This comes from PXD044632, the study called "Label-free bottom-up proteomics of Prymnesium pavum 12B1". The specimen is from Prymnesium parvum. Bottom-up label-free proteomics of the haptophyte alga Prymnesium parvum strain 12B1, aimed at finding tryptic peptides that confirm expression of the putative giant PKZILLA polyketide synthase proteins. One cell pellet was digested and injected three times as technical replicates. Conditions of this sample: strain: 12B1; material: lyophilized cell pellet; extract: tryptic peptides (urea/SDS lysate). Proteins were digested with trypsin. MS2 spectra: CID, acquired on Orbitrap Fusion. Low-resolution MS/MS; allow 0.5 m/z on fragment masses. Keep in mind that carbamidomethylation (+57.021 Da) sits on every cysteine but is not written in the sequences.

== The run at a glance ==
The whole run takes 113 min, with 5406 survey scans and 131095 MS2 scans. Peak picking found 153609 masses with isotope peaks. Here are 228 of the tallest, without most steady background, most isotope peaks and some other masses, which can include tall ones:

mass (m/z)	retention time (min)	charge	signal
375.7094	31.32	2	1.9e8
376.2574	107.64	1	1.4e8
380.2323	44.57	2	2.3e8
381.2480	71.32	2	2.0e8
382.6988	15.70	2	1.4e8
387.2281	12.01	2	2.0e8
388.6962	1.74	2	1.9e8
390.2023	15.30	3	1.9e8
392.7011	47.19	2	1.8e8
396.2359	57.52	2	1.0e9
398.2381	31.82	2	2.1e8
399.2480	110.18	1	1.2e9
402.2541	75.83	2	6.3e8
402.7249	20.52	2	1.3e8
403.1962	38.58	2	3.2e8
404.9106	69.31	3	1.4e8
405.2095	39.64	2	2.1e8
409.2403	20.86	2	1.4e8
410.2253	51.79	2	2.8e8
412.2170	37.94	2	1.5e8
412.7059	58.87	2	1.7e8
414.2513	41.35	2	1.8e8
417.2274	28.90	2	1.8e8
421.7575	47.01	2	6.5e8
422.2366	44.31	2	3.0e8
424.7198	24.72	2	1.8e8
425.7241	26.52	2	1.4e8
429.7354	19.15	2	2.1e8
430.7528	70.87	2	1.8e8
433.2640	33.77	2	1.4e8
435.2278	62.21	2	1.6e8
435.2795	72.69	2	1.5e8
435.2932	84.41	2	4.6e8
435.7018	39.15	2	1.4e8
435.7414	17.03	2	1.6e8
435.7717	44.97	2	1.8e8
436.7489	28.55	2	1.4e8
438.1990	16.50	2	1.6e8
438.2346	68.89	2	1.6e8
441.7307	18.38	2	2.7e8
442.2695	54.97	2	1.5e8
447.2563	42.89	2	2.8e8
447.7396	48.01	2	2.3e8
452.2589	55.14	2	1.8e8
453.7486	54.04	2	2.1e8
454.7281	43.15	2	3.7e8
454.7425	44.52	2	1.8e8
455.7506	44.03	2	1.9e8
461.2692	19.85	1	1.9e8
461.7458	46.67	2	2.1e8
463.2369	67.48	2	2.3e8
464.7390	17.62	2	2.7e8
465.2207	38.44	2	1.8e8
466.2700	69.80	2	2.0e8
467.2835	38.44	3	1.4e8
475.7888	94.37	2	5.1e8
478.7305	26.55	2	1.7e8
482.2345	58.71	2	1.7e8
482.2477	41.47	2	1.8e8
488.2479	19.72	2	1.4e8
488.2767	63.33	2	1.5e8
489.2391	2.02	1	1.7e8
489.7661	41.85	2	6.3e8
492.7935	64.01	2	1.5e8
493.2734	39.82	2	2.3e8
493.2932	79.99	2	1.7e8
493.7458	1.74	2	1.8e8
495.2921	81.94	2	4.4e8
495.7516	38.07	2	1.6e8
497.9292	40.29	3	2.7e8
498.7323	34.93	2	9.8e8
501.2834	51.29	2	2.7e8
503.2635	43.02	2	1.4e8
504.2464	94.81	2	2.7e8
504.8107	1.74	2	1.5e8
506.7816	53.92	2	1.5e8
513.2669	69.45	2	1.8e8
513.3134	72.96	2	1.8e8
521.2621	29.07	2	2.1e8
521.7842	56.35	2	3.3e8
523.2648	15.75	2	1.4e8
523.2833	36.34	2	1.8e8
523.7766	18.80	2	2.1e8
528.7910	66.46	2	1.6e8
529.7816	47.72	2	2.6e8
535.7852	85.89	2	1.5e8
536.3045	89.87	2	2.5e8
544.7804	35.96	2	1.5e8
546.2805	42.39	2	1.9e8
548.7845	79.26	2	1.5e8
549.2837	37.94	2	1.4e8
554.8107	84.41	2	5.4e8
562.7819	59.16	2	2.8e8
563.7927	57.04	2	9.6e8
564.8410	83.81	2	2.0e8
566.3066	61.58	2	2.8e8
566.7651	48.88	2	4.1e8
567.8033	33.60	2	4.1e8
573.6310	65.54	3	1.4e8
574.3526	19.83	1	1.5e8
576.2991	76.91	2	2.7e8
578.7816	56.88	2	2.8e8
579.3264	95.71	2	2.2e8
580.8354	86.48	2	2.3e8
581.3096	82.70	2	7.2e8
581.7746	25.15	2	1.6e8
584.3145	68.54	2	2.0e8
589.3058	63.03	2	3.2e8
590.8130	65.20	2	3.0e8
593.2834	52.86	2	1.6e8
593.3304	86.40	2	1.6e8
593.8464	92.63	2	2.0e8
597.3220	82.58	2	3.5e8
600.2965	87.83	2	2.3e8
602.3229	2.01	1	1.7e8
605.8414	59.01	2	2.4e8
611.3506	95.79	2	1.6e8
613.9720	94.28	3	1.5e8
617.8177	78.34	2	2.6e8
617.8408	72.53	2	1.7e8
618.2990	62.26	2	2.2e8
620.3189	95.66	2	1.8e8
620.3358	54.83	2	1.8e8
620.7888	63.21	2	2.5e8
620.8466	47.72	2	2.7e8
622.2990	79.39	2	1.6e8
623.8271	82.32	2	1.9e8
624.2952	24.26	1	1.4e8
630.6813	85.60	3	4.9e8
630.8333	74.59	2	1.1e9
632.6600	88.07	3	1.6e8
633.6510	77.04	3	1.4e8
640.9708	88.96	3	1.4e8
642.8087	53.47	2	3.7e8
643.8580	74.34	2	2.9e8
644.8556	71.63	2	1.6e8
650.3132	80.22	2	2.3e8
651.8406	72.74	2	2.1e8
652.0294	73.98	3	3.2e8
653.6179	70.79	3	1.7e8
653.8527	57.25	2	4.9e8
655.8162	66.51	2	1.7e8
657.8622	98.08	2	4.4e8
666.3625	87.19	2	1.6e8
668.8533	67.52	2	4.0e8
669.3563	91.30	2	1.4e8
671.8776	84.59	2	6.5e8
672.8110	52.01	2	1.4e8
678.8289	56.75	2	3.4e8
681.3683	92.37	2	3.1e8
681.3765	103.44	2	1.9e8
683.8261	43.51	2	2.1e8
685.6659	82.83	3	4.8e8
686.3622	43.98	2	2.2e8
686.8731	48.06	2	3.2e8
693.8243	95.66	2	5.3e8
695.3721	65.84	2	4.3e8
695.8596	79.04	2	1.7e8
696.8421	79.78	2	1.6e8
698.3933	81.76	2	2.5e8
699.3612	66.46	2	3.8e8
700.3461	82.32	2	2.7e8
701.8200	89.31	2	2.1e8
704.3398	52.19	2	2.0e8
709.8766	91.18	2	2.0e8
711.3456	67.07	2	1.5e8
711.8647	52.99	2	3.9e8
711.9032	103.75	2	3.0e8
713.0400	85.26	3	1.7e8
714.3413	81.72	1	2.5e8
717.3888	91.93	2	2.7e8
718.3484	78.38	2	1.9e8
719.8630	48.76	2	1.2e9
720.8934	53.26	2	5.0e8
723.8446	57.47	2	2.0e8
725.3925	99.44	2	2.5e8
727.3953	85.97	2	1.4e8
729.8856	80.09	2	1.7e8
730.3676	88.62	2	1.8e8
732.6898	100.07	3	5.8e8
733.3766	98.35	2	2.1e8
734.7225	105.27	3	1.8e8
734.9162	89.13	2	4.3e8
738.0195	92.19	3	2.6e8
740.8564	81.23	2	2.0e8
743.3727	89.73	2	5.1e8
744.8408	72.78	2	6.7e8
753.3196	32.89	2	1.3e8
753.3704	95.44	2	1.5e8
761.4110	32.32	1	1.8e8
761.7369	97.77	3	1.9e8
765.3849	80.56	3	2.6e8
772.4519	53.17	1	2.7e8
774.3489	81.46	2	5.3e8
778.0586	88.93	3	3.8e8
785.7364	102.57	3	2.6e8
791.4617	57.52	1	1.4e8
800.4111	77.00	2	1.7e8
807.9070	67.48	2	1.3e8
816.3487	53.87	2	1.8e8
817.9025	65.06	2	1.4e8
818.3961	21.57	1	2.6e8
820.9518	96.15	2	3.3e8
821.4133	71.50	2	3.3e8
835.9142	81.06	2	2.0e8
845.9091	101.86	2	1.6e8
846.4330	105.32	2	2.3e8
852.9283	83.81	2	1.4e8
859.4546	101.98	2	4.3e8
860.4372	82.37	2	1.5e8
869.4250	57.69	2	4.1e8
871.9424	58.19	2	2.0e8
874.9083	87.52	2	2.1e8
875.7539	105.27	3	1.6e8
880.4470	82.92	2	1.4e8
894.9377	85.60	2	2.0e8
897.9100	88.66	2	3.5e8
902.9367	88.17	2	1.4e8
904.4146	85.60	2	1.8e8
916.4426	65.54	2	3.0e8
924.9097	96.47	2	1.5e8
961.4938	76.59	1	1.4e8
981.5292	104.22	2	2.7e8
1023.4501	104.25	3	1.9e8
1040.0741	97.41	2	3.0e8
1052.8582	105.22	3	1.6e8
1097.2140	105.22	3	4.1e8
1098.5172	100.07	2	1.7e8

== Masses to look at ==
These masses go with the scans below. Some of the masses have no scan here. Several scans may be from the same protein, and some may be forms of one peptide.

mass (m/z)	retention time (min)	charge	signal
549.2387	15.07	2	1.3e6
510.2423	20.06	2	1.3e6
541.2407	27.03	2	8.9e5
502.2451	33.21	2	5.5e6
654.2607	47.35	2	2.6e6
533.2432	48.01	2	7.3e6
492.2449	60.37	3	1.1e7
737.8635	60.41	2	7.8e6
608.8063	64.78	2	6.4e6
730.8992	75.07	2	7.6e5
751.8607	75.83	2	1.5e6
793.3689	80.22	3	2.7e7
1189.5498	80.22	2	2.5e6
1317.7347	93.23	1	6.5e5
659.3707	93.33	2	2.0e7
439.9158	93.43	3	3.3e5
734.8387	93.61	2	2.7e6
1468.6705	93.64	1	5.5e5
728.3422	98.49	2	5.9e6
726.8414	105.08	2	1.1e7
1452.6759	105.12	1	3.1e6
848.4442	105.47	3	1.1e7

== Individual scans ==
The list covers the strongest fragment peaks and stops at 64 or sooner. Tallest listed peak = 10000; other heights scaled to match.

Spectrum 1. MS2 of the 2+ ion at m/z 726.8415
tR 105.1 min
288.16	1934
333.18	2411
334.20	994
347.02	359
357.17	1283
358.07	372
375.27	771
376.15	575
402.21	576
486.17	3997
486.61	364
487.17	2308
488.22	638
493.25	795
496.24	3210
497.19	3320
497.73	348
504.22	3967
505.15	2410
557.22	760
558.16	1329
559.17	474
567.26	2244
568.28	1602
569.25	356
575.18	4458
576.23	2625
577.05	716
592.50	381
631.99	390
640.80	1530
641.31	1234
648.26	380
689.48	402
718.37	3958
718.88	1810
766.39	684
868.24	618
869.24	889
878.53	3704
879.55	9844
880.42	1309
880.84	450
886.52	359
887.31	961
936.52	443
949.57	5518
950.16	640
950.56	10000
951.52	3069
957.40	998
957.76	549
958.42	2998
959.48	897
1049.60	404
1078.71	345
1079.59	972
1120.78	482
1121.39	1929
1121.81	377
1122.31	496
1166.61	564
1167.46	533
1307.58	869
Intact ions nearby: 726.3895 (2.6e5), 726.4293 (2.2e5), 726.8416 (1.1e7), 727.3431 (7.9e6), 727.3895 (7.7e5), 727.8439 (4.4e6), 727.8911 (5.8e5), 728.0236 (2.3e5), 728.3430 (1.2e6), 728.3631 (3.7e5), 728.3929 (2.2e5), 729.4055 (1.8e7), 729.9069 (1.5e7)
Proposed sequence: [Acetyl]-MNSEAPTLAYWK, probability 0.99
Source protein: glutathione transferase (AB1Y20_009985, A0AB34K642)
Matched peaks: 288.16 = b2, 333.18 = y2, 357.17 = b3-H2O, 375.27 = b3, 486.17 = b4-H2O, 496.24 = y3, 504.22 = b4, 557.22 = b5-H2O, 558.16 = b5-NH3, 559.17 = b5-NH3 M+1, 567.26 = y4, 575.18 = b5, 640.80 = y11^2+, 878.53 = y7, 886.52 = b8, 949.57 = y8, 957.40 = b9, 1078.71 = y9

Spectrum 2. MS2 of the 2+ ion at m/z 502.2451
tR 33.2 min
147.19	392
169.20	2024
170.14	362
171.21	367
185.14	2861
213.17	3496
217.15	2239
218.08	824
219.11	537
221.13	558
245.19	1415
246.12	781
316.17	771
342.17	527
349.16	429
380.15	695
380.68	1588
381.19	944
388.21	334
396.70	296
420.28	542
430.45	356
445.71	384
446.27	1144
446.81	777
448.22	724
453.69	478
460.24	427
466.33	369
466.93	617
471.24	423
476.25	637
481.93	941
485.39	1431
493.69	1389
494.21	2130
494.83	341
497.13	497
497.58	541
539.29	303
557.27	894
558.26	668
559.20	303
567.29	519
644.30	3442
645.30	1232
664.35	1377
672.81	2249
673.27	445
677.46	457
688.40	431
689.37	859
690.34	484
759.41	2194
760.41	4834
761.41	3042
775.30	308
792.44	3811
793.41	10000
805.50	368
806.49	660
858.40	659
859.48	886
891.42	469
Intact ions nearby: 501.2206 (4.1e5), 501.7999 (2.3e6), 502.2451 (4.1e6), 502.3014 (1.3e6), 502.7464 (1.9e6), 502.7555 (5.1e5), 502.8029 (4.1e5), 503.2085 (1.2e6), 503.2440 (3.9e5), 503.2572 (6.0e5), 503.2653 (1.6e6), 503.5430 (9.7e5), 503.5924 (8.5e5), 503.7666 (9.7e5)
Proposed sequence: LMAMHAAMK, probability 0.90
Source protein: glutathione transferase (AB1Y20_009985, A0AB34K642)
Matched peaks: 147.19 = y1, 217.15 = a2, 245.19 = b2, 316.17 = b3, 349.16 = y3, 380.68 = y7^2+, 420.28 = y4, 557.27 = y5, 688.40 = y6, 759.41 = y7

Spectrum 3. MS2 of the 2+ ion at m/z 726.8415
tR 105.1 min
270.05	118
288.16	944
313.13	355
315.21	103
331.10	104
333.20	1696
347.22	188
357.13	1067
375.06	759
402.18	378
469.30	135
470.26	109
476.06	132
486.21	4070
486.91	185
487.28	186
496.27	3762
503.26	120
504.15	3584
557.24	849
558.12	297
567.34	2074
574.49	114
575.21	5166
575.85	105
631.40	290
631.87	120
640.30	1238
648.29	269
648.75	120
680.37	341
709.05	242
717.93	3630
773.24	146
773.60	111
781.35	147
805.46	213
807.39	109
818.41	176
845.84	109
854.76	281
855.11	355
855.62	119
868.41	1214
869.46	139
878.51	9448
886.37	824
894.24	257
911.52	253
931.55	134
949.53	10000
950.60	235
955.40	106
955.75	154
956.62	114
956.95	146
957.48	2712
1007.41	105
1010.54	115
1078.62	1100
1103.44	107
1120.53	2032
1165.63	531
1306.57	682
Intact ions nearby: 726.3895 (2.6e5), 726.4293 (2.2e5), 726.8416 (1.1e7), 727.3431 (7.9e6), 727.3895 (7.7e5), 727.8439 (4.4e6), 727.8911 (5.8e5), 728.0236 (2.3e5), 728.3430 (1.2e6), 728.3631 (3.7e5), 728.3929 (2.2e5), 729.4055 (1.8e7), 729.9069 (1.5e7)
Same precursor as scan 1 and at about the same time. Recurring here: that scan's b9, y2, y3, y4, y7, y8, y9 and y11^2+.
Proposed sequence: [Acetyl]-MNSEAPTLAYWK, probability 0.99
Source protein: glutathione transferase (AB1Y20_009985, A0AB34K642)
Matched peaks: 288.16 = b2, 333.20 = y2, 357.13 = b3-H2O, 375.06 = b3, 486.21 = b4-H2O, 496.27 = y3, 504.15 = b4, 557.24 = b5-H2O, 567.34 = y4, 575.21 = b5, 631.40 = y11-H2O^2+, 640.30 = y11^2+, 680.37 = y5, 717.93 = prec-H2O^2+, 868.41 = b8-H2O, 878.51 = y7, 886.37 = b8, 949.53 = y8, 950.60 = y8 M+1, 957.48 = b9, 1078.62 = y9, 1120.53 = b10, 1165.63 = y10, 1306.57 = b11

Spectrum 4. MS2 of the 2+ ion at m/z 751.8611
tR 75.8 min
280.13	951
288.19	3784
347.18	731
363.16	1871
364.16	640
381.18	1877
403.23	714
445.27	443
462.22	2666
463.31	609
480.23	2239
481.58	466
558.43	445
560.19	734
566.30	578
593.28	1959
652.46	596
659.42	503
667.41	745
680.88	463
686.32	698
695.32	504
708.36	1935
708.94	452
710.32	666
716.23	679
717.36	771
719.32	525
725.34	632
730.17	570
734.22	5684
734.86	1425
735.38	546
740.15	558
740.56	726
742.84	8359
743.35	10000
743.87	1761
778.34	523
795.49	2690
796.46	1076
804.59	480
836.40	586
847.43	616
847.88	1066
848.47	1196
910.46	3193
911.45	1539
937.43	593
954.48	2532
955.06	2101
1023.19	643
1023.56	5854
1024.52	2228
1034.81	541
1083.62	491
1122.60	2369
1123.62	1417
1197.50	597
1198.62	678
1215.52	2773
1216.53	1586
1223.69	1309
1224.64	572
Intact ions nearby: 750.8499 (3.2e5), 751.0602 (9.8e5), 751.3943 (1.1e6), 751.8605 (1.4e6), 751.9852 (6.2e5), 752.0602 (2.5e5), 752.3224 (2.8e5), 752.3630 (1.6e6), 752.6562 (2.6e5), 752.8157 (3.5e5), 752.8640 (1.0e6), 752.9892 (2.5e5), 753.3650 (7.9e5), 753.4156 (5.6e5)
Proposed sequence: [Formyl]-NHTVLDQTYDLR, probability 0.90
Source protein: glutathione transferase (AB1Y20_009985, A0AB34K642)
Matched peaks: 280.13 = b2, 288.19 = y2, 363.16 = b3-H2O, 381.18 = b3, 403.23 = y3, 462.22 = b4-H2O, 480.23 = b4, 566.30 = y4, 593.28 = b5, 667.41 = y5, 680.88 = y11^2+, 708.36 = b6, 743.35 = prec-H2O^2+, 778.34 = y6-NH3, 795.49 = y6, 796.46 = y6 M+1, 836.40 = b7, 910.46 = y7, 911.45 = y7 M+1, 937.43 = b8, 1023.56 = y8, 1024.52 = y8 M+1, 1083.62 = b9-NH3, 1122.60 = y9, 1123.62 = y9 M+1, 1197.50 = b10-H2O, 1198.62 = b10-NH3, 1215.52 = b10, 1216.53 = b10 M+1, 1223.69 = y10, 1224.64 = y10 M+1

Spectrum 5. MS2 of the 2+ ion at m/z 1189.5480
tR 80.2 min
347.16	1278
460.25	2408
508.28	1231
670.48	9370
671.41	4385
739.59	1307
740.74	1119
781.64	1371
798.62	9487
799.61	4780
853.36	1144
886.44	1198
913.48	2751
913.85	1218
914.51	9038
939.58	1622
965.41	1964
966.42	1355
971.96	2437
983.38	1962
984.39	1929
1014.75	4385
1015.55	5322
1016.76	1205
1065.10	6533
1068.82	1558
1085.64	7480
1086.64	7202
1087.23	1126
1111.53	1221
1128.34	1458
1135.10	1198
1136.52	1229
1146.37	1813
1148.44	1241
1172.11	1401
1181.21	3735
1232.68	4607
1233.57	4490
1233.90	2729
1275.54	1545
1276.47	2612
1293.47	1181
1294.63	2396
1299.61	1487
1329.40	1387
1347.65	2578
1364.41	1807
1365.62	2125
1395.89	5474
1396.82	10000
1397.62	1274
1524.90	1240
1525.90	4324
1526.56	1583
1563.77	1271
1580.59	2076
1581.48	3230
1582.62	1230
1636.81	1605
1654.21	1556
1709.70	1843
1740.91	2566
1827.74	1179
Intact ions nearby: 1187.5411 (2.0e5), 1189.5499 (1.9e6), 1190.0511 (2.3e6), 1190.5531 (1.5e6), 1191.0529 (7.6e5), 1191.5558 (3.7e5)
Proposed sequence: SYGEDSSQEYFATDKPLLAEK, probability 0.99
Source protein: glutathione transferase (AB1Y20_009985, A0AB34K642)
Matched peaks: 347.16 = y3, 460.25 = y4, 670.48 = y6, 671.41 = y6 M+1, 798.62 = y7, 799.61 = y7 M+1, 913.48 = y8, 965.41 = b9-H2O, 983.38 = b9, 1014.75 = y9, 1085.64 = y10, 1128.34 = b10-H2O, 1146.37 = b10, 1232.68 = y11, 1233.57 = y11 M+1, 1275.54 = b11-H2O, 1276.47 = b11-NH3, 1293.47 = b11, 1347.65 = b12-NH3, 1364.41 = b12, 1395.89 = y12, 1524.90 = y13, 1580.59 = b14

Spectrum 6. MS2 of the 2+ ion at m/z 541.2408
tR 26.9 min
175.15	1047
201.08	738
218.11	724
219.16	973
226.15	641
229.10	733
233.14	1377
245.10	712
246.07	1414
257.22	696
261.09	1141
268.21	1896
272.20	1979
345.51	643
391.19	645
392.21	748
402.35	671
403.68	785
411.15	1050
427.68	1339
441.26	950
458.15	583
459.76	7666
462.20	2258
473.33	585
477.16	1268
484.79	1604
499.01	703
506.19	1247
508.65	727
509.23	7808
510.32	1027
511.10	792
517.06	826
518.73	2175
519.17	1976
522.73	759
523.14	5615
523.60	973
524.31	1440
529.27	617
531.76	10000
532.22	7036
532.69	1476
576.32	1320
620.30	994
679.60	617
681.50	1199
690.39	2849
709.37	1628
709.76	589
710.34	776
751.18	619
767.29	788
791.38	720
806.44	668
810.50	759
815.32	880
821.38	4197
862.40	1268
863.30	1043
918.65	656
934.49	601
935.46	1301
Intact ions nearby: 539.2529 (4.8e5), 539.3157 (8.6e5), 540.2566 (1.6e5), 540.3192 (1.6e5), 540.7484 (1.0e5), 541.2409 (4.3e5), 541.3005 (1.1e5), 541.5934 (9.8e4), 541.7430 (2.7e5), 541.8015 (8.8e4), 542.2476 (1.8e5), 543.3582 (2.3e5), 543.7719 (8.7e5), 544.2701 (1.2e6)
Proposed sequence: YPMNNPM[Oxidation]AK, probability 0.99
Source protein: glutathione transferase (AB1Y20_009985, A0AB34K642)
Matched peaks: 201.08 = y2-NH3, 218.11 = y2, 233.14 = a2, 261.09 = b2, 392.21 = b3, 411.15 = y7^2+, 459.76 = y8^2+, 462.20 = y4, 506.19 = b4, 531.76 = prec-H2O^2+, 576.32 = y5, 620.30 = b5, 690.39 = y6, 821.38 = y7, 935.46 = b8

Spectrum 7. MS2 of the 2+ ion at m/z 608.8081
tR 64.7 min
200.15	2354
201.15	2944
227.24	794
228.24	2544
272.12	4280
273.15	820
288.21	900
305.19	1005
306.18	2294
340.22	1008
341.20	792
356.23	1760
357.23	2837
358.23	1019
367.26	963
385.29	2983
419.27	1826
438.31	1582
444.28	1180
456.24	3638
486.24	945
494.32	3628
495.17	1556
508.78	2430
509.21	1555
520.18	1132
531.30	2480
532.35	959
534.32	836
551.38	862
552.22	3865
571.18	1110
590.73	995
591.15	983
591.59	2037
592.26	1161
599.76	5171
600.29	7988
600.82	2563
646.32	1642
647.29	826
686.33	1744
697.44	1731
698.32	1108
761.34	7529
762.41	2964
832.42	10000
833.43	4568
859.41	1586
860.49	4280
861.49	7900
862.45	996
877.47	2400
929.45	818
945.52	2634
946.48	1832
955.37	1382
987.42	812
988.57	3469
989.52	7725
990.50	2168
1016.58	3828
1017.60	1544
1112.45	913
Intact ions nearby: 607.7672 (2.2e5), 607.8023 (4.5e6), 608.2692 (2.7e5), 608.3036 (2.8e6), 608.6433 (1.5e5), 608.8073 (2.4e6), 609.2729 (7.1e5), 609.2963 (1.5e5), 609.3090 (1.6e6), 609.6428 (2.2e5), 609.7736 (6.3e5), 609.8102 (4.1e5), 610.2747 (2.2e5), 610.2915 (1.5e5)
Proposed sequence: SLALADDGGELR, probability 0.99
Source protein: NAD(P)-binding domain-containing protein (AB1Y20_008728, A0AB34IR53)
Matched peaks: 201.15 = b2, 272.12 = b3, 288.21 = y2, 357.23 = a4, 367.26 = b4-H2O, 385.29 = b4, 438.31 = b5-H2O, 456.24 = b5, 508.78 = y10^2+, 531.30 = y5, 532.35 = y5 M+1, 600.29 = prec-H2O^2+, 646.32 = y6, 647.29 = y6 M+1, 686.33 = b7, 761.34 = y7, 762.41 = y7 M+1, 832.42 = y8, 833.43 = y8 M+1, 929.45 = b10, 945.52 = y9, 946.48 = y9 M+1, 1016.58 = y10, 1017.60 = y10 M+1

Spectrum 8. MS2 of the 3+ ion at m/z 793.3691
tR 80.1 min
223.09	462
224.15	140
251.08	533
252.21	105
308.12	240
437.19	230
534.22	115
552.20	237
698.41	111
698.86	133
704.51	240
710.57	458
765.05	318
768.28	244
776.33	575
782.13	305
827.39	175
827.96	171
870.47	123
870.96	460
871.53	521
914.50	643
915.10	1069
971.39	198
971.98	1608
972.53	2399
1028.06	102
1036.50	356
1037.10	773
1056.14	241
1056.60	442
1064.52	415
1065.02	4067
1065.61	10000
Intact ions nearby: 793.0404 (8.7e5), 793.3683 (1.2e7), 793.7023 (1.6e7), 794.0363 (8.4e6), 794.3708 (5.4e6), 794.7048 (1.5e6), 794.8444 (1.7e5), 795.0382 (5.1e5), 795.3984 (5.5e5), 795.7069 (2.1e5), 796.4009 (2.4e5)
Proposed sequence: SYGEDSSQEYFATDKPLLAEK, probability 0.90
Source protein: glutathione transferase (AB1Y20_009985, A0AB34K642)
Matched peaks: 223.09 = a2, 251.08 = b2, 308.12 = b3, 437.19 = b4, 552.20 = b5, 971.98 = y17^2+, 1064.52 = y19^2+

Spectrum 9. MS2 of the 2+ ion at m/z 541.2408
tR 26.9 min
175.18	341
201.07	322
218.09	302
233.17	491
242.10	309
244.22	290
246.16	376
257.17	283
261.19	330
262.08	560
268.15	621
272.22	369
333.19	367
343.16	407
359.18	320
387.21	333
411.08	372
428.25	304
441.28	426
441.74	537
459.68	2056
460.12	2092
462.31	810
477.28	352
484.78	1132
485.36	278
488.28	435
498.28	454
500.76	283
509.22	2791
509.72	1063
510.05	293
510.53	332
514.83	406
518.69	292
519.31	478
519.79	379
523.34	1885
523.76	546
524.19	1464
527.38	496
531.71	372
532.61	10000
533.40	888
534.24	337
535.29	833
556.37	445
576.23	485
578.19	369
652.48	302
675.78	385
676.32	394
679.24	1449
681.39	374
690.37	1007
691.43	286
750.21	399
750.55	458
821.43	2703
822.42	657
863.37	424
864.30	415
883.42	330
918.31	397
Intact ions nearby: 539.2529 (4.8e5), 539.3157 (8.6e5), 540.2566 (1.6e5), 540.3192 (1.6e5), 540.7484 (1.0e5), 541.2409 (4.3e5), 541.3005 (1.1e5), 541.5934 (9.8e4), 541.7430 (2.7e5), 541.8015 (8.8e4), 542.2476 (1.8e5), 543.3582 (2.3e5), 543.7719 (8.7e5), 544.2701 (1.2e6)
Same precursor as scan 6 and at about the same time. The peaks in common include scan 6's b2, y2, y4, y5, y6, y7 and y8^2+.
Proposed sequence: YPMNNPM[Oxidation]AK, probability 0.99
Source protein: glutathione transferase (AB1Y20_009985, A0AB34K642)
Matched peaks: 218.09 = y2, 233.17 = a2, 261.19 = b2, 460.12 = y8^2+, 462.31 = y4, 488.28 = b4-H2O, 532.61 = prec-H2O^2+, 576.23 = y5, 690.37 = y6, 691.43 = y6 M+1, 821.43 = y7, 822.42 = y7 M+1

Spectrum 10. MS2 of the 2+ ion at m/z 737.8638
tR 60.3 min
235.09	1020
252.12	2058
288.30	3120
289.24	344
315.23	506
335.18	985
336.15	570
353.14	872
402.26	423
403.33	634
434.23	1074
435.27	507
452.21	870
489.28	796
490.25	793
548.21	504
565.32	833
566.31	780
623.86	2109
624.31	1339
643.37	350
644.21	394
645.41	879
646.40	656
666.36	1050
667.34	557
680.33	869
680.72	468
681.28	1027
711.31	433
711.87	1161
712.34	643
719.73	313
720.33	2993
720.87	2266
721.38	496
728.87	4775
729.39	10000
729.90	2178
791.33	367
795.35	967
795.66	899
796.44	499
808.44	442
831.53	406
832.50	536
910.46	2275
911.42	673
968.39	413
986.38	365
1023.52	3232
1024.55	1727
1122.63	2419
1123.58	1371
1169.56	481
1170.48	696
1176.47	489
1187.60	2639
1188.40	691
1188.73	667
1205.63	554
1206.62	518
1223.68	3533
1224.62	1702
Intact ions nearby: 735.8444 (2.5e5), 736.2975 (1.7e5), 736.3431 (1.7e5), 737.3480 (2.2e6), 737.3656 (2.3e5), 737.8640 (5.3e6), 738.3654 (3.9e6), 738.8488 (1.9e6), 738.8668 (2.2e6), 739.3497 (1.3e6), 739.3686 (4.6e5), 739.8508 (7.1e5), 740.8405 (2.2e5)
Against scan 4, the neutral mass is about 27.99 Da lighter. Shared peaks include scan 4's y3, y4, y5, y6, y7, y8, y9 and y10. Shifted by that mass: scan 4's b2 to 252.12, b3 to 353.14, b4 to 452.21, b5 to 565.32, b6 to 680.33.
Proposed sequence: NHTVLDQTYDLR, probability 0.99
Source protein: glutathione transferase (AB1Y20_009985, A0AB34K642)
Matched peaks: 235.09 = b2-NH3, 252.12 = b2, 288.30 = y2, 335.18 = b3-H2O, 353.14 = b3, 403.33 = y3, 434.23 = b4-H2O, 452.21 = b4, 565.32 = b5, 566.31 = y4, 667.34 = y5, 680.33 = b6, 728.87 = prec-H2O^2+, 791.33 = b7-NH3, 795.35 = y6, 808.44 = b7, 910.46 = y7, 911.42 = y7 M+1, 1023.52 = y8, 1024.55 = y8 M+1, 1122.63 = y9, 1123.58 = y9 M+1, 1169.56 = b10-H2O, 1170.48 = b10-NH3, 1187.60 = b10, 1205.63 = y10-H2O, 1223.68 = y10, 1224.62 = y10 M+1

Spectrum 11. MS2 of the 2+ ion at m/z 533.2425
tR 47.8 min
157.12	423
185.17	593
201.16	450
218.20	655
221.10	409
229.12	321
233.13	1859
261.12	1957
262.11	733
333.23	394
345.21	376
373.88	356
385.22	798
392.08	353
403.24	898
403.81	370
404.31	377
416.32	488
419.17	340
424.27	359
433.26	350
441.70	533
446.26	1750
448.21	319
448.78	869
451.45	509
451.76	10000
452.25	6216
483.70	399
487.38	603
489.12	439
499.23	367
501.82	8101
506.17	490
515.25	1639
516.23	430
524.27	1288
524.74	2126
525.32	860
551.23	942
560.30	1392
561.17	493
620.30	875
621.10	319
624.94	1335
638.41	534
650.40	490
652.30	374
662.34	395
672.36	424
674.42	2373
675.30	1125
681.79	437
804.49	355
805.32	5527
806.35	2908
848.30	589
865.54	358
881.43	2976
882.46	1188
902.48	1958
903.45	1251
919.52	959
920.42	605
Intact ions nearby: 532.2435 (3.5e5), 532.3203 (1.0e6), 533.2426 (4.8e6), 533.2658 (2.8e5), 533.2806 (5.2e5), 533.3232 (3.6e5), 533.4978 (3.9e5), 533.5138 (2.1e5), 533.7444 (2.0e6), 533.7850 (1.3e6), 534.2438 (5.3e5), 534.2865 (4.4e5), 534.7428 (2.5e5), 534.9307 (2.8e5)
Against scan 6, the neutral mass is about 16.00 Da lighter. Shared peaks include that scan's b2, b4, b5 and y2. Shifted by that mass: scan 6's b8 to 919.52, y4 to 446.26, y5 to 560.30, y6 to 674.42, y7 to 805.32.
Proposed sequence: YPMNNPMAK, probability 0.99
Source protein: glutathione transferase (AB1Y20_009985, A0AB34K642)
Matched peaks: 201.16 = y2-NH3, 218.20 = y2, 233.13 = a2, 261.12 = b2, 403.24 = y7^2+, 446.26 = y4, 451.76 = y8^2+, 489.12 = b4-NH3, 506.17 = b4, 524.27 = prec-H2O^2+, 560.30 = y5, 561.17 = y5 M+1, 620.30 = b5, 621.10 = b5 M+1, 674.42 = y6, 675.30 = y6 M+1, 805.32 = y7, 806.35 = y7 M+1, 848.30 = b7, 902.48 = y8, 903.45 = y8 M+1, 919.52 = b8, 920.42 = b8 M+1

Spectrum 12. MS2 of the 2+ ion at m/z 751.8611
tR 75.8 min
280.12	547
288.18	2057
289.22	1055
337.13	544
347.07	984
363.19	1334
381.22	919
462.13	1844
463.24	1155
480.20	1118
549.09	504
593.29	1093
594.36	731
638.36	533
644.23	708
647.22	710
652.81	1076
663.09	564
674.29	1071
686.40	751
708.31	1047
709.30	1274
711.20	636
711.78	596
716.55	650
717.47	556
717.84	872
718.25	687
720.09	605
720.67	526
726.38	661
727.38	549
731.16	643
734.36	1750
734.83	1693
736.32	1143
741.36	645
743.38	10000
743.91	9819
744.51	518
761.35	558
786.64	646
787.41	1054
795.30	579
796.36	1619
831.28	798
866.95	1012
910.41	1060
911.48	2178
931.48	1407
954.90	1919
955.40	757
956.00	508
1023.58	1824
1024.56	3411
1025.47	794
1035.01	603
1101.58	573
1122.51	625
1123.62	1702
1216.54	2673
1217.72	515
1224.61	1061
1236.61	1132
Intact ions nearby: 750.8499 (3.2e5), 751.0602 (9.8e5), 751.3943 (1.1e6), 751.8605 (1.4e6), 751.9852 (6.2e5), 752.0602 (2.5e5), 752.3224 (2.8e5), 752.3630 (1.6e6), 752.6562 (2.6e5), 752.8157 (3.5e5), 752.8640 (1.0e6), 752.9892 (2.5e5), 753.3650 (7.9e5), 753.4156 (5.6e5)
The same precursor as scan 4 and at about the same time. Shared peaks include scan 4's b4, b5, b6, y2, y6, y7, y8 and y9.
Proposed sequence: [Formyl]-NHTVLDQTYDLR, probability 0.80; alternatively other, probability 0.20
Source protein: glutathione transferase (AB1Y20_009985, A0AB34K642), if the peptide is right
Matched peaks: 280.12 = b2, 288.18 = y2, 363.19 = b3-H2O, 381.22 = b3, 462.13 = b4-H2O, 480.20 = b4, 593.29 = b5, 708.31 = b6, 795.30 = y6, 910.41 = y7, 1023.58 = y8, 1122.51 = y9

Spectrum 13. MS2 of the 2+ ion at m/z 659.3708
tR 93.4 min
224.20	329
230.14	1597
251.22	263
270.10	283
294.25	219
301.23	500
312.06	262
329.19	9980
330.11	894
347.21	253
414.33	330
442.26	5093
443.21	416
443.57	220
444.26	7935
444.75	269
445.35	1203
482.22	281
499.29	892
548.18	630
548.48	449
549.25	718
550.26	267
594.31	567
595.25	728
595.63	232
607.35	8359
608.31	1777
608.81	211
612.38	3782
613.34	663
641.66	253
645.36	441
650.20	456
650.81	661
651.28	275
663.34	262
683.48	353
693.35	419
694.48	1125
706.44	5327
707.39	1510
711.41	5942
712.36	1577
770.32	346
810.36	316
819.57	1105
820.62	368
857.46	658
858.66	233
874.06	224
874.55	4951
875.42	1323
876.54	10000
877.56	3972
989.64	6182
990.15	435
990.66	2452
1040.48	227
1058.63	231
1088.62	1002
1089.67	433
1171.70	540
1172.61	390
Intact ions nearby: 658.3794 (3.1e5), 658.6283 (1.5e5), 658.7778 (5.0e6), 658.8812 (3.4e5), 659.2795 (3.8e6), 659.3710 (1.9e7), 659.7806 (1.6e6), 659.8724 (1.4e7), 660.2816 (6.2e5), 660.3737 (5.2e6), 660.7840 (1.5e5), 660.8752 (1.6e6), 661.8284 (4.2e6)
Proposed sequence: NDVIGLVYPSIK, probability 0.99
Source protein: glutathione transferase (AB1Y20_009985, A0AB34K642)
Matched peaks: 230.14 = b2, 301.23 = a3, 312.06 = b3-NH3, 329.19 = b3, 347.21 = y3, 414.33 = a4, 442.26 = b4, 443.21 = b4 M+1, 444.26 = y4, 482.22 = b5-NH3, 499.29 = b5, 594.31 = b6-H2O, 595.25 = b6-NH3, 607.35 = y5, 608.31 = y5 M+1, 612.38 = b6, 613.34 = b6 M+1, 683.48 = a7, 693.35 = b7-H2O, 694.48 = b7-NH3, 706.44 = y6, 707.39 = y6 M+1, 711.41 = b7, 712.36 = b7 M+1, 819.57 = y7, 820.62 = y7 M+1, 857.46 = b8-NH3, 858.66 = b8-NH3 M+1, 874.55 = b8, 875.42 = b8 M+1, 876.54 = y8, 877.56 = y8 M+1, 989.64 = y9, 1040.48 = b10-H2O, 1058.63 = b10, 1088.62 = y10, 1089.67 = y10 M+1, 1171.70 = b11, 1172.61 = b11 M+1

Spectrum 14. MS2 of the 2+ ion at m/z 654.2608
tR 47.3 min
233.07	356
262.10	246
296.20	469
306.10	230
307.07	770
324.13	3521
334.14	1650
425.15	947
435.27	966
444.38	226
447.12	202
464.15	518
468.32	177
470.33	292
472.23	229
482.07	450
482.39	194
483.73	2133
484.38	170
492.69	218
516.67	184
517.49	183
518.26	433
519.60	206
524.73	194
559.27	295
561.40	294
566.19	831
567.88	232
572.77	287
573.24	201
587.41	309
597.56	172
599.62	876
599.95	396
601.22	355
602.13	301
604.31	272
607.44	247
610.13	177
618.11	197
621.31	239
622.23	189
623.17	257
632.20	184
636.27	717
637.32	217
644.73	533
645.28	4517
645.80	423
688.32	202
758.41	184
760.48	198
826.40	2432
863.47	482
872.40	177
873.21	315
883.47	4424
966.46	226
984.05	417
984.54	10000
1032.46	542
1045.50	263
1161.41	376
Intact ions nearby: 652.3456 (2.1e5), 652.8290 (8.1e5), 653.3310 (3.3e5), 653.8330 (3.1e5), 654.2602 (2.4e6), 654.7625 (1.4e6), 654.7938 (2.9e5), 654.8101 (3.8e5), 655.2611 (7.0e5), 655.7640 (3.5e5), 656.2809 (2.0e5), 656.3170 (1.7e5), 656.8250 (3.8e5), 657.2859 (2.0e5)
Proposed sequence: YCTGPYMCGAK, probability 0.99
Source protein: glutathione transferase (AB1Y20_009985, A0AB34K642)
Matched peaks: 296.20 = a2, 306.10 = b2-H2O, 324.13 = b2, 425.15 = b3, 435.27 = y4, 464.15 = b4-H2O, 482.07 = b4, 483.73 = y9-H2O^2+, 492.69 = y9^2+, 566.19 = y5, 572.77 = y10^2+, 645.28 = prec-H2O^2+, 826.40 = y7, 873.21 = b7, 883.47 = y8, 966.46 = y9-H2O, 984.54 = y9, 1161.41 = b10

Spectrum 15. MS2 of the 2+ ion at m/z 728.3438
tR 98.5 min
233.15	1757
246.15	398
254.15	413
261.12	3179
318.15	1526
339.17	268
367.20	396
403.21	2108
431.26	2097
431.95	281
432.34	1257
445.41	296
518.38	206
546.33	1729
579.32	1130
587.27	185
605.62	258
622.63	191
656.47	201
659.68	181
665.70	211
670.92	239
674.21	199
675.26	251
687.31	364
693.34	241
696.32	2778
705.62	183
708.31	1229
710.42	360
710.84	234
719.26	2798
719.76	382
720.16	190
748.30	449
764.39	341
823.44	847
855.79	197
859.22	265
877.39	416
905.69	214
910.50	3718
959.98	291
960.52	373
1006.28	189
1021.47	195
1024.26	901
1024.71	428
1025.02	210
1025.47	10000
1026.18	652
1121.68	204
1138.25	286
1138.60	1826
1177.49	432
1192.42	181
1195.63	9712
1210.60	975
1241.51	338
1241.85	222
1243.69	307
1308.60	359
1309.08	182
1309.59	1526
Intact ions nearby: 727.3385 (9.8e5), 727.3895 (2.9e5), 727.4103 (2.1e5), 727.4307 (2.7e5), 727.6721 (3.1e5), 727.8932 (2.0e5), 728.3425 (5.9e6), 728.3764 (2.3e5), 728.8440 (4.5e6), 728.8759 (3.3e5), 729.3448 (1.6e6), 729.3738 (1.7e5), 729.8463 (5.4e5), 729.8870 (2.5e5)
Proposed sequence: M[Oxidation]LGIDSDEFWVK, probability 0.99
Source protein: glutathione transferase (AB1Y20_009985, A0AB34K642)
Matched peaks: 233.15 = a2, 246.15 = y2, 261.12 = b2, 318.15 = b3, 403.21 = a4 or y6-H2O^2+, 431.26 = b4, 518.38 = a5, 546.33 = b5, 579.32 = y4, 708.31 = y5, 719.26 = prec-H2O^2+, 748.30 = b7, 823.44 = y6, 877.39 = b8, 910.50 = y7, 1025.47 = y8, 1138.60 = y9, 1177.49 = y10-H2O, 1195.63 = y10, 1210.60 = b10, 1308.60 = y11, 1309.59 = b11

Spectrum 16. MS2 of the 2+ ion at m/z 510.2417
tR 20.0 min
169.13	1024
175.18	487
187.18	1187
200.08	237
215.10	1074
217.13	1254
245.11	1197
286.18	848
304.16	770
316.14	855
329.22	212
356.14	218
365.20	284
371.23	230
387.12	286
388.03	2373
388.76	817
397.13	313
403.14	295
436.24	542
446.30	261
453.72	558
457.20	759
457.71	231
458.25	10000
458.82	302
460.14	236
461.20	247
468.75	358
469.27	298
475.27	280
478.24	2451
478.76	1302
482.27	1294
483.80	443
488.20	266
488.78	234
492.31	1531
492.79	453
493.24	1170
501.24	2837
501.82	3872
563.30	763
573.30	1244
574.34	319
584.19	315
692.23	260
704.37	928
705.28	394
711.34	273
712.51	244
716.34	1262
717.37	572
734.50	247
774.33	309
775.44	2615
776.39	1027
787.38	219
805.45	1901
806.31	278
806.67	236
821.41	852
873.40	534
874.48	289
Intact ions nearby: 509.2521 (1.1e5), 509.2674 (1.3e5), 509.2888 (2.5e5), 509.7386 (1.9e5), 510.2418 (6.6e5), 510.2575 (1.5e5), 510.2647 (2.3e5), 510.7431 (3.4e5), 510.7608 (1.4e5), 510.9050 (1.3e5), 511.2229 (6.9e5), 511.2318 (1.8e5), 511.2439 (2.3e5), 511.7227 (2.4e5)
Against scan 2, the neutral mass is about 15.99 Da heavier. Shared peaks include that scan's b2 and b3. Moved by the same mass: scan 2's y3 to 365.20, y4 to 436.24, y5 to 573.30, y6 to 704.37, y7 to 775.44.
Proposed sequence: LMAMHAAM[Oxidation]K, probability 0.99
Source protein: glutathione transferase (AB1Y20_009985, A0AB34K642)
Matched peaks: 217.13 = a2, 245.11 = b2, 316.14 = b3, 365.20 = y3, 436.24 = y4, 453.72 = y8^2+, 501.24 = prec-H2O^2+, 573.30 = y5, 574.34 = y5 M+1, 584.19 = b5, 704.37 = y6, 705.28 = y6 M+1, 775.44 = y7, 776.39 = y7 M+1, 873.40 = b8, 874.48 = b8 M+1

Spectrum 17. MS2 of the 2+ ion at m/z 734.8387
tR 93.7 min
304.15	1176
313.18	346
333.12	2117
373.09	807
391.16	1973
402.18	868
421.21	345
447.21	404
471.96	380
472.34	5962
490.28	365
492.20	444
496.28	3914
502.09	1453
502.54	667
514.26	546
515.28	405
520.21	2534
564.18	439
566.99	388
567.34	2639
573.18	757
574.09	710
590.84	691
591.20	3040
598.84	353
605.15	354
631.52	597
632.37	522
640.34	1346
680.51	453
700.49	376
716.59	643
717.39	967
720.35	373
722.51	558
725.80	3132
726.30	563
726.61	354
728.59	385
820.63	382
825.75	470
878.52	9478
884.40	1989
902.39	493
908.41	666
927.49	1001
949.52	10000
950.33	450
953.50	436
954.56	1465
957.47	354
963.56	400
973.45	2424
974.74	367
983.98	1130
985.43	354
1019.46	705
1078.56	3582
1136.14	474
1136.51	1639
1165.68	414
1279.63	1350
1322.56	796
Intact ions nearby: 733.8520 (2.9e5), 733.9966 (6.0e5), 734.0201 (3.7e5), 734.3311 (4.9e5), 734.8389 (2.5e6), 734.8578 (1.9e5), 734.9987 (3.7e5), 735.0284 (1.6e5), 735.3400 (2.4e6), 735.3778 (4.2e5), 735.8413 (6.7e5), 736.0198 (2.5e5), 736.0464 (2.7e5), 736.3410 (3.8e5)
Compared with scan 1, the neutral mass is about 15.99 Da heavier. Shared peaks include scan 1's y2, y3, y4, y7, y8, y9 and y11^2+. Shifted by that mass: that scan's b2 to 304.15, b3 to 391.16, b4 to 520.21, b5 to 591.20, b8 to 902.39.
Proposed sequence: [Acetyl]-M[Oxidation]NSEAPTLAYWK, probability 0.99
Source protein: glutathione transferase (AB1Y20_009985, A0AB34K642)
Matched peaks: 304.15 = b2, 333.12 = y2, 373.09 = b3-H2O, 391.16 = b3, 492.20 = a4, 496.28 = y3, 502.09 = b4-H2O, 520.21 = b4, 567.34 = y4, 573.18 = b5-H2O, 591.20 = b5, 640.34 = y11^2+, 680.51 = y5, 725.80 = prec-H2O^2+, 878.52 = y7, 884.40 = b8-H2O, 902.39 = b8, 949.52 = y8, 950.33 = y8 M+1, 973.45 = b9, 1078.56 = y9, 1136.51 = b10, 1165.68 = y10, 1279.63 = y11, 1322.56 = b11

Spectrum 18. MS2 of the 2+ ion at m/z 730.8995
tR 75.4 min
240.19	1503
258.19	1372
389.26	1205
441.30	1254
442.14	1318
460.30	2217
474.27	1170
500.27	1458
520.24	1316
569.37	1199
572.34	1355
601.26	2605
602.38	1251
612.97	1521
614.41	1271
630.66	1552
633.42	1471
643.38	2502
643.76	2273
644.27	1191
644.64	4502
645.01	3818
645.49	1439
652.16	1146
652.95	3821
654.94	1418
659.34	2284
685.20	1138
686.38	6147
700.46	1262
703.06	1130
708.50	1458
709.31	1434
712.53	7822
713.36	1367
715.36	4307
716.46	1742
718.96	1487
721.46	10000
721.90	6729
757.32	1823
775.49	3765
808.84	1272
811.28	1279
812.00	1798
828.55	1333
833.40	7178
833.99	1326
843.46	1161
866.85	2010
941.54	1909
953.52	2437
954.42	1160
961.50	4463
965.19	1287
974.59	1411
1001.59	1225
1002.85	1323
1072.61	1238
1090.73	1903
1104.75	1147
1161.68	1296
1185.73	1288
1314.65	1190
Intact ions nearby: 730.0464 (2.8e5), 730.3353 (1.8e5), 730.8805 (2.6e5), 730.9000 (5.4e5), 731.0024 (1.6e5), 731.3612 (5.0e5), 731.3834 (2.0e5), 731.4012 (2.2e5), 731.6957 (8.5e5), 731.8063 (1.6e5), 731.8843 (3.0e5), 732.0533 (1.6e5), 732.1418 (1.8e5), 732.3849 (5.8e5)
Proposed sequence: GVTLEKFPEALEK, probability 0.99
Source protein: glutathione transferase (AB1Y20_009985, A0AB34K642)
Matched peaks: 240.19 = b3-H2O, 258.19 = b3, 389.26 = y3, 460.30 = y4, 500.27 = b5, 572.34 = y5-NH3, 652.95 = y11^2+, 686.38 = y6, 721.46 = prec-H2O^2+, 775.49 = b7, 833.40 = y7, 961.50 = y8, 1001.59 = b9, 1072.61 = b10, 1090.73 = y9, 1185.73 = b11, 1314.65 = b12

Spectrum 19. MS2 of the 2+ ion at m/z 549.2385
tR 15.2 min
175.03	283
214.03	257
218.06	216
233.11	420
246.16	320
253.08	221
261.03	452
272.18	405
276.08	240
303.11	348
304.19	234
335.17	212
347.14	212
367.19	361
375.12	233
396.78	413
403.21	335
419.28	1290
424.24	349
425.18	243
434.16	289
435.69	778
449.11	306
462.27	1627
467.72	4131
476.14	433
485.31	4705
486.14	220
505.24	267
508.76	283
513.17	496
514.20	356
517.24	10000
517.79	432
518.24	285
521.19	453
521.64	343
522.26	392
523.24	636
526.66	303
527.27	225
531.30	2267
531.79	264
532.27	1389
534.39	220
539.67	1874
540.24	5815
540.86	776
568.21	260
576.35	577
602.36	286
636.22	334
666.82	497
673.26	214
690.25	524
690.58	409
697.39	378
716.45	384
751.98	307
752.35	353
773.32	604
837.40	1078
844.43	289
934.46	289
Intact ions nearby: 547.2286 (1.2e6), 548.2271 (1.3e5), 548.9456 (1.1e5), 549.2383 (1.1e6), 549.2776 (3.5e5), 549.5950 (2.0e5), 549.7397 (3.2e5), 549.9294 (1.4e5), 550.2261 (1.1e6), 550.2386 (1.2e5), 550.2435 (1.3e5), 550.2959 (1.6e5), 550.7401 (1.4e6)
Relative to scan 6, the neutral mass is about 16.00 Da heavier. The peaks in common include scan 6's b2, y2, y4 and y5. Shifted by that mass, divided by the ion's charge: that scan's b5 to 636.22, y7 to 837.40, y7^2+ to 419.28, y8^2+ to 467.72.
Proposed sequence: YPM[Oxidation]NNPM[Oxidation]AK, probability 0.99
Source protein: glutathione transferase (AB1Y20_009985, A0AB34K642)
Matched peaks: 218.06 = y2, 233.11 = a2, 261.03 = b2, 419.28 = y7^2+, 462.27 = y4, 467.72 = y8^2+, 505.24 = b4-NH3, 540.24 = prec-H2O^2+, 576.35 = y5, 636.22 = b5, 837.40 = y7

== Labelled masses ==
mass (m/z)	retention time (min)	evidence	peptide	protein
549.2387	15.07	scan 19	YPM[Oxidation]NNPM[Oxidation]AK	glutathione transferase (A0AB34K642)
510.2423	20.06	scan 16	LMAMHAAM[Oxidation]K	glutathione transferase (A0AB34K642)
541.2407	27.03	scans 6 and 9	YPMNNPM[Oxidation]AK	glutathione transferase (A0AB34K642)
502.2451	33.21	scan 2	LMAMHAAMK	glutathione transferase (A0AB34K642)
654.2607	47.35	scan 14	YCTGPYMCGAK	glutathione transferase (A0AB34K642)
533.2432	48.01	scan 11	YPMNNPMAK	glutathione transferase (A0AB34K642)
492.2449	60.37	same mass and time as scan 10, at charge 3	NHTVLDQTYDLR	glutathione transferase (A0AB34K642)
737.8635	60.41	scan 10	NHTVLDQTYDLR	glutathione transferase (A0AB34K642)
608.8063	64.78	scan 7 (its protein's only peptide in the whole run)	SLALADDGGELR	NAD(P)-binding domain-containing protein (A0AB34IR53) (rests on one peptide)
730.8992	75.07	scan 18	GVTLEKFPEALEK	glutathione transferase (A0AB34K642)
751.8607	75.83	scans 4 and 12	[Formyl]-NHTVLDQTYDLR	glutathione transferase (A0AB34K642)
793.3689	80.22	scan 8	SYGEDSSQEYFATDKPLLAEK	glutathione transferase (A0AB34K642)
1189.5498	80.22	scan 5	SYGEDSSQEYFATDKPLLAEK	glutathione transferase (A0AB34K642)
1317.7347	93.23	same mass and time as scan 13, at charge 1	NDVIGLVYPSIK	glutathione transferase (A0AB34K642)
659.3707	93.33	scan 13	NDVIGLVYPSIK	glutathione transferase (A0AB34K642)
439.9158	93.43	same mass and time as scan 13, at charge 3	NDVIGLVYPSIK	glutathione transferase (A0AB34K642)
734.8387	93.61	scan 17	[Acetyl]-M[Oxidation]NSEAPTLAYWK	glutathione transferase (A0AB34K642)
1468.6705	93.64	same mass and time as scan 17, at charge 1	[Acetyl]-M[Oxidation]NSEAPTLAYWK	glutathione transferase (A0AB34K642)
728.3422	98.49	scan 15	M[Oxidation]LGIDSDEFWVK	glutathione transferase (A0AB34K642)
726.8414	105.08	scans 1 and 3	[Acetyl]-MNSEAPTLAYWK	glutathione transferase (A0AB34K642)
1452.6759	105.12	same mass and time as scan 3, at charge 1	[Acetyl]-MNSEAPTLAYWK	glutathione transferase (A0AB34K642)
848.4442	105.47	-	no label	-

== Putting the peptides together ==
- Scans 1, 2, 3, 4, 5, 6, 8, 9, 10, 11, 13, 14, 15, 16, 17, 18 and 19: 9 peptides of glutathione transferase (AB1Y20_009985, A0AB34K642). These scans cover residues 1-12, 35-55, 84-132, 148-158, 192-200 and 217-225 of its 247 residues. Scan 12 may belong here too.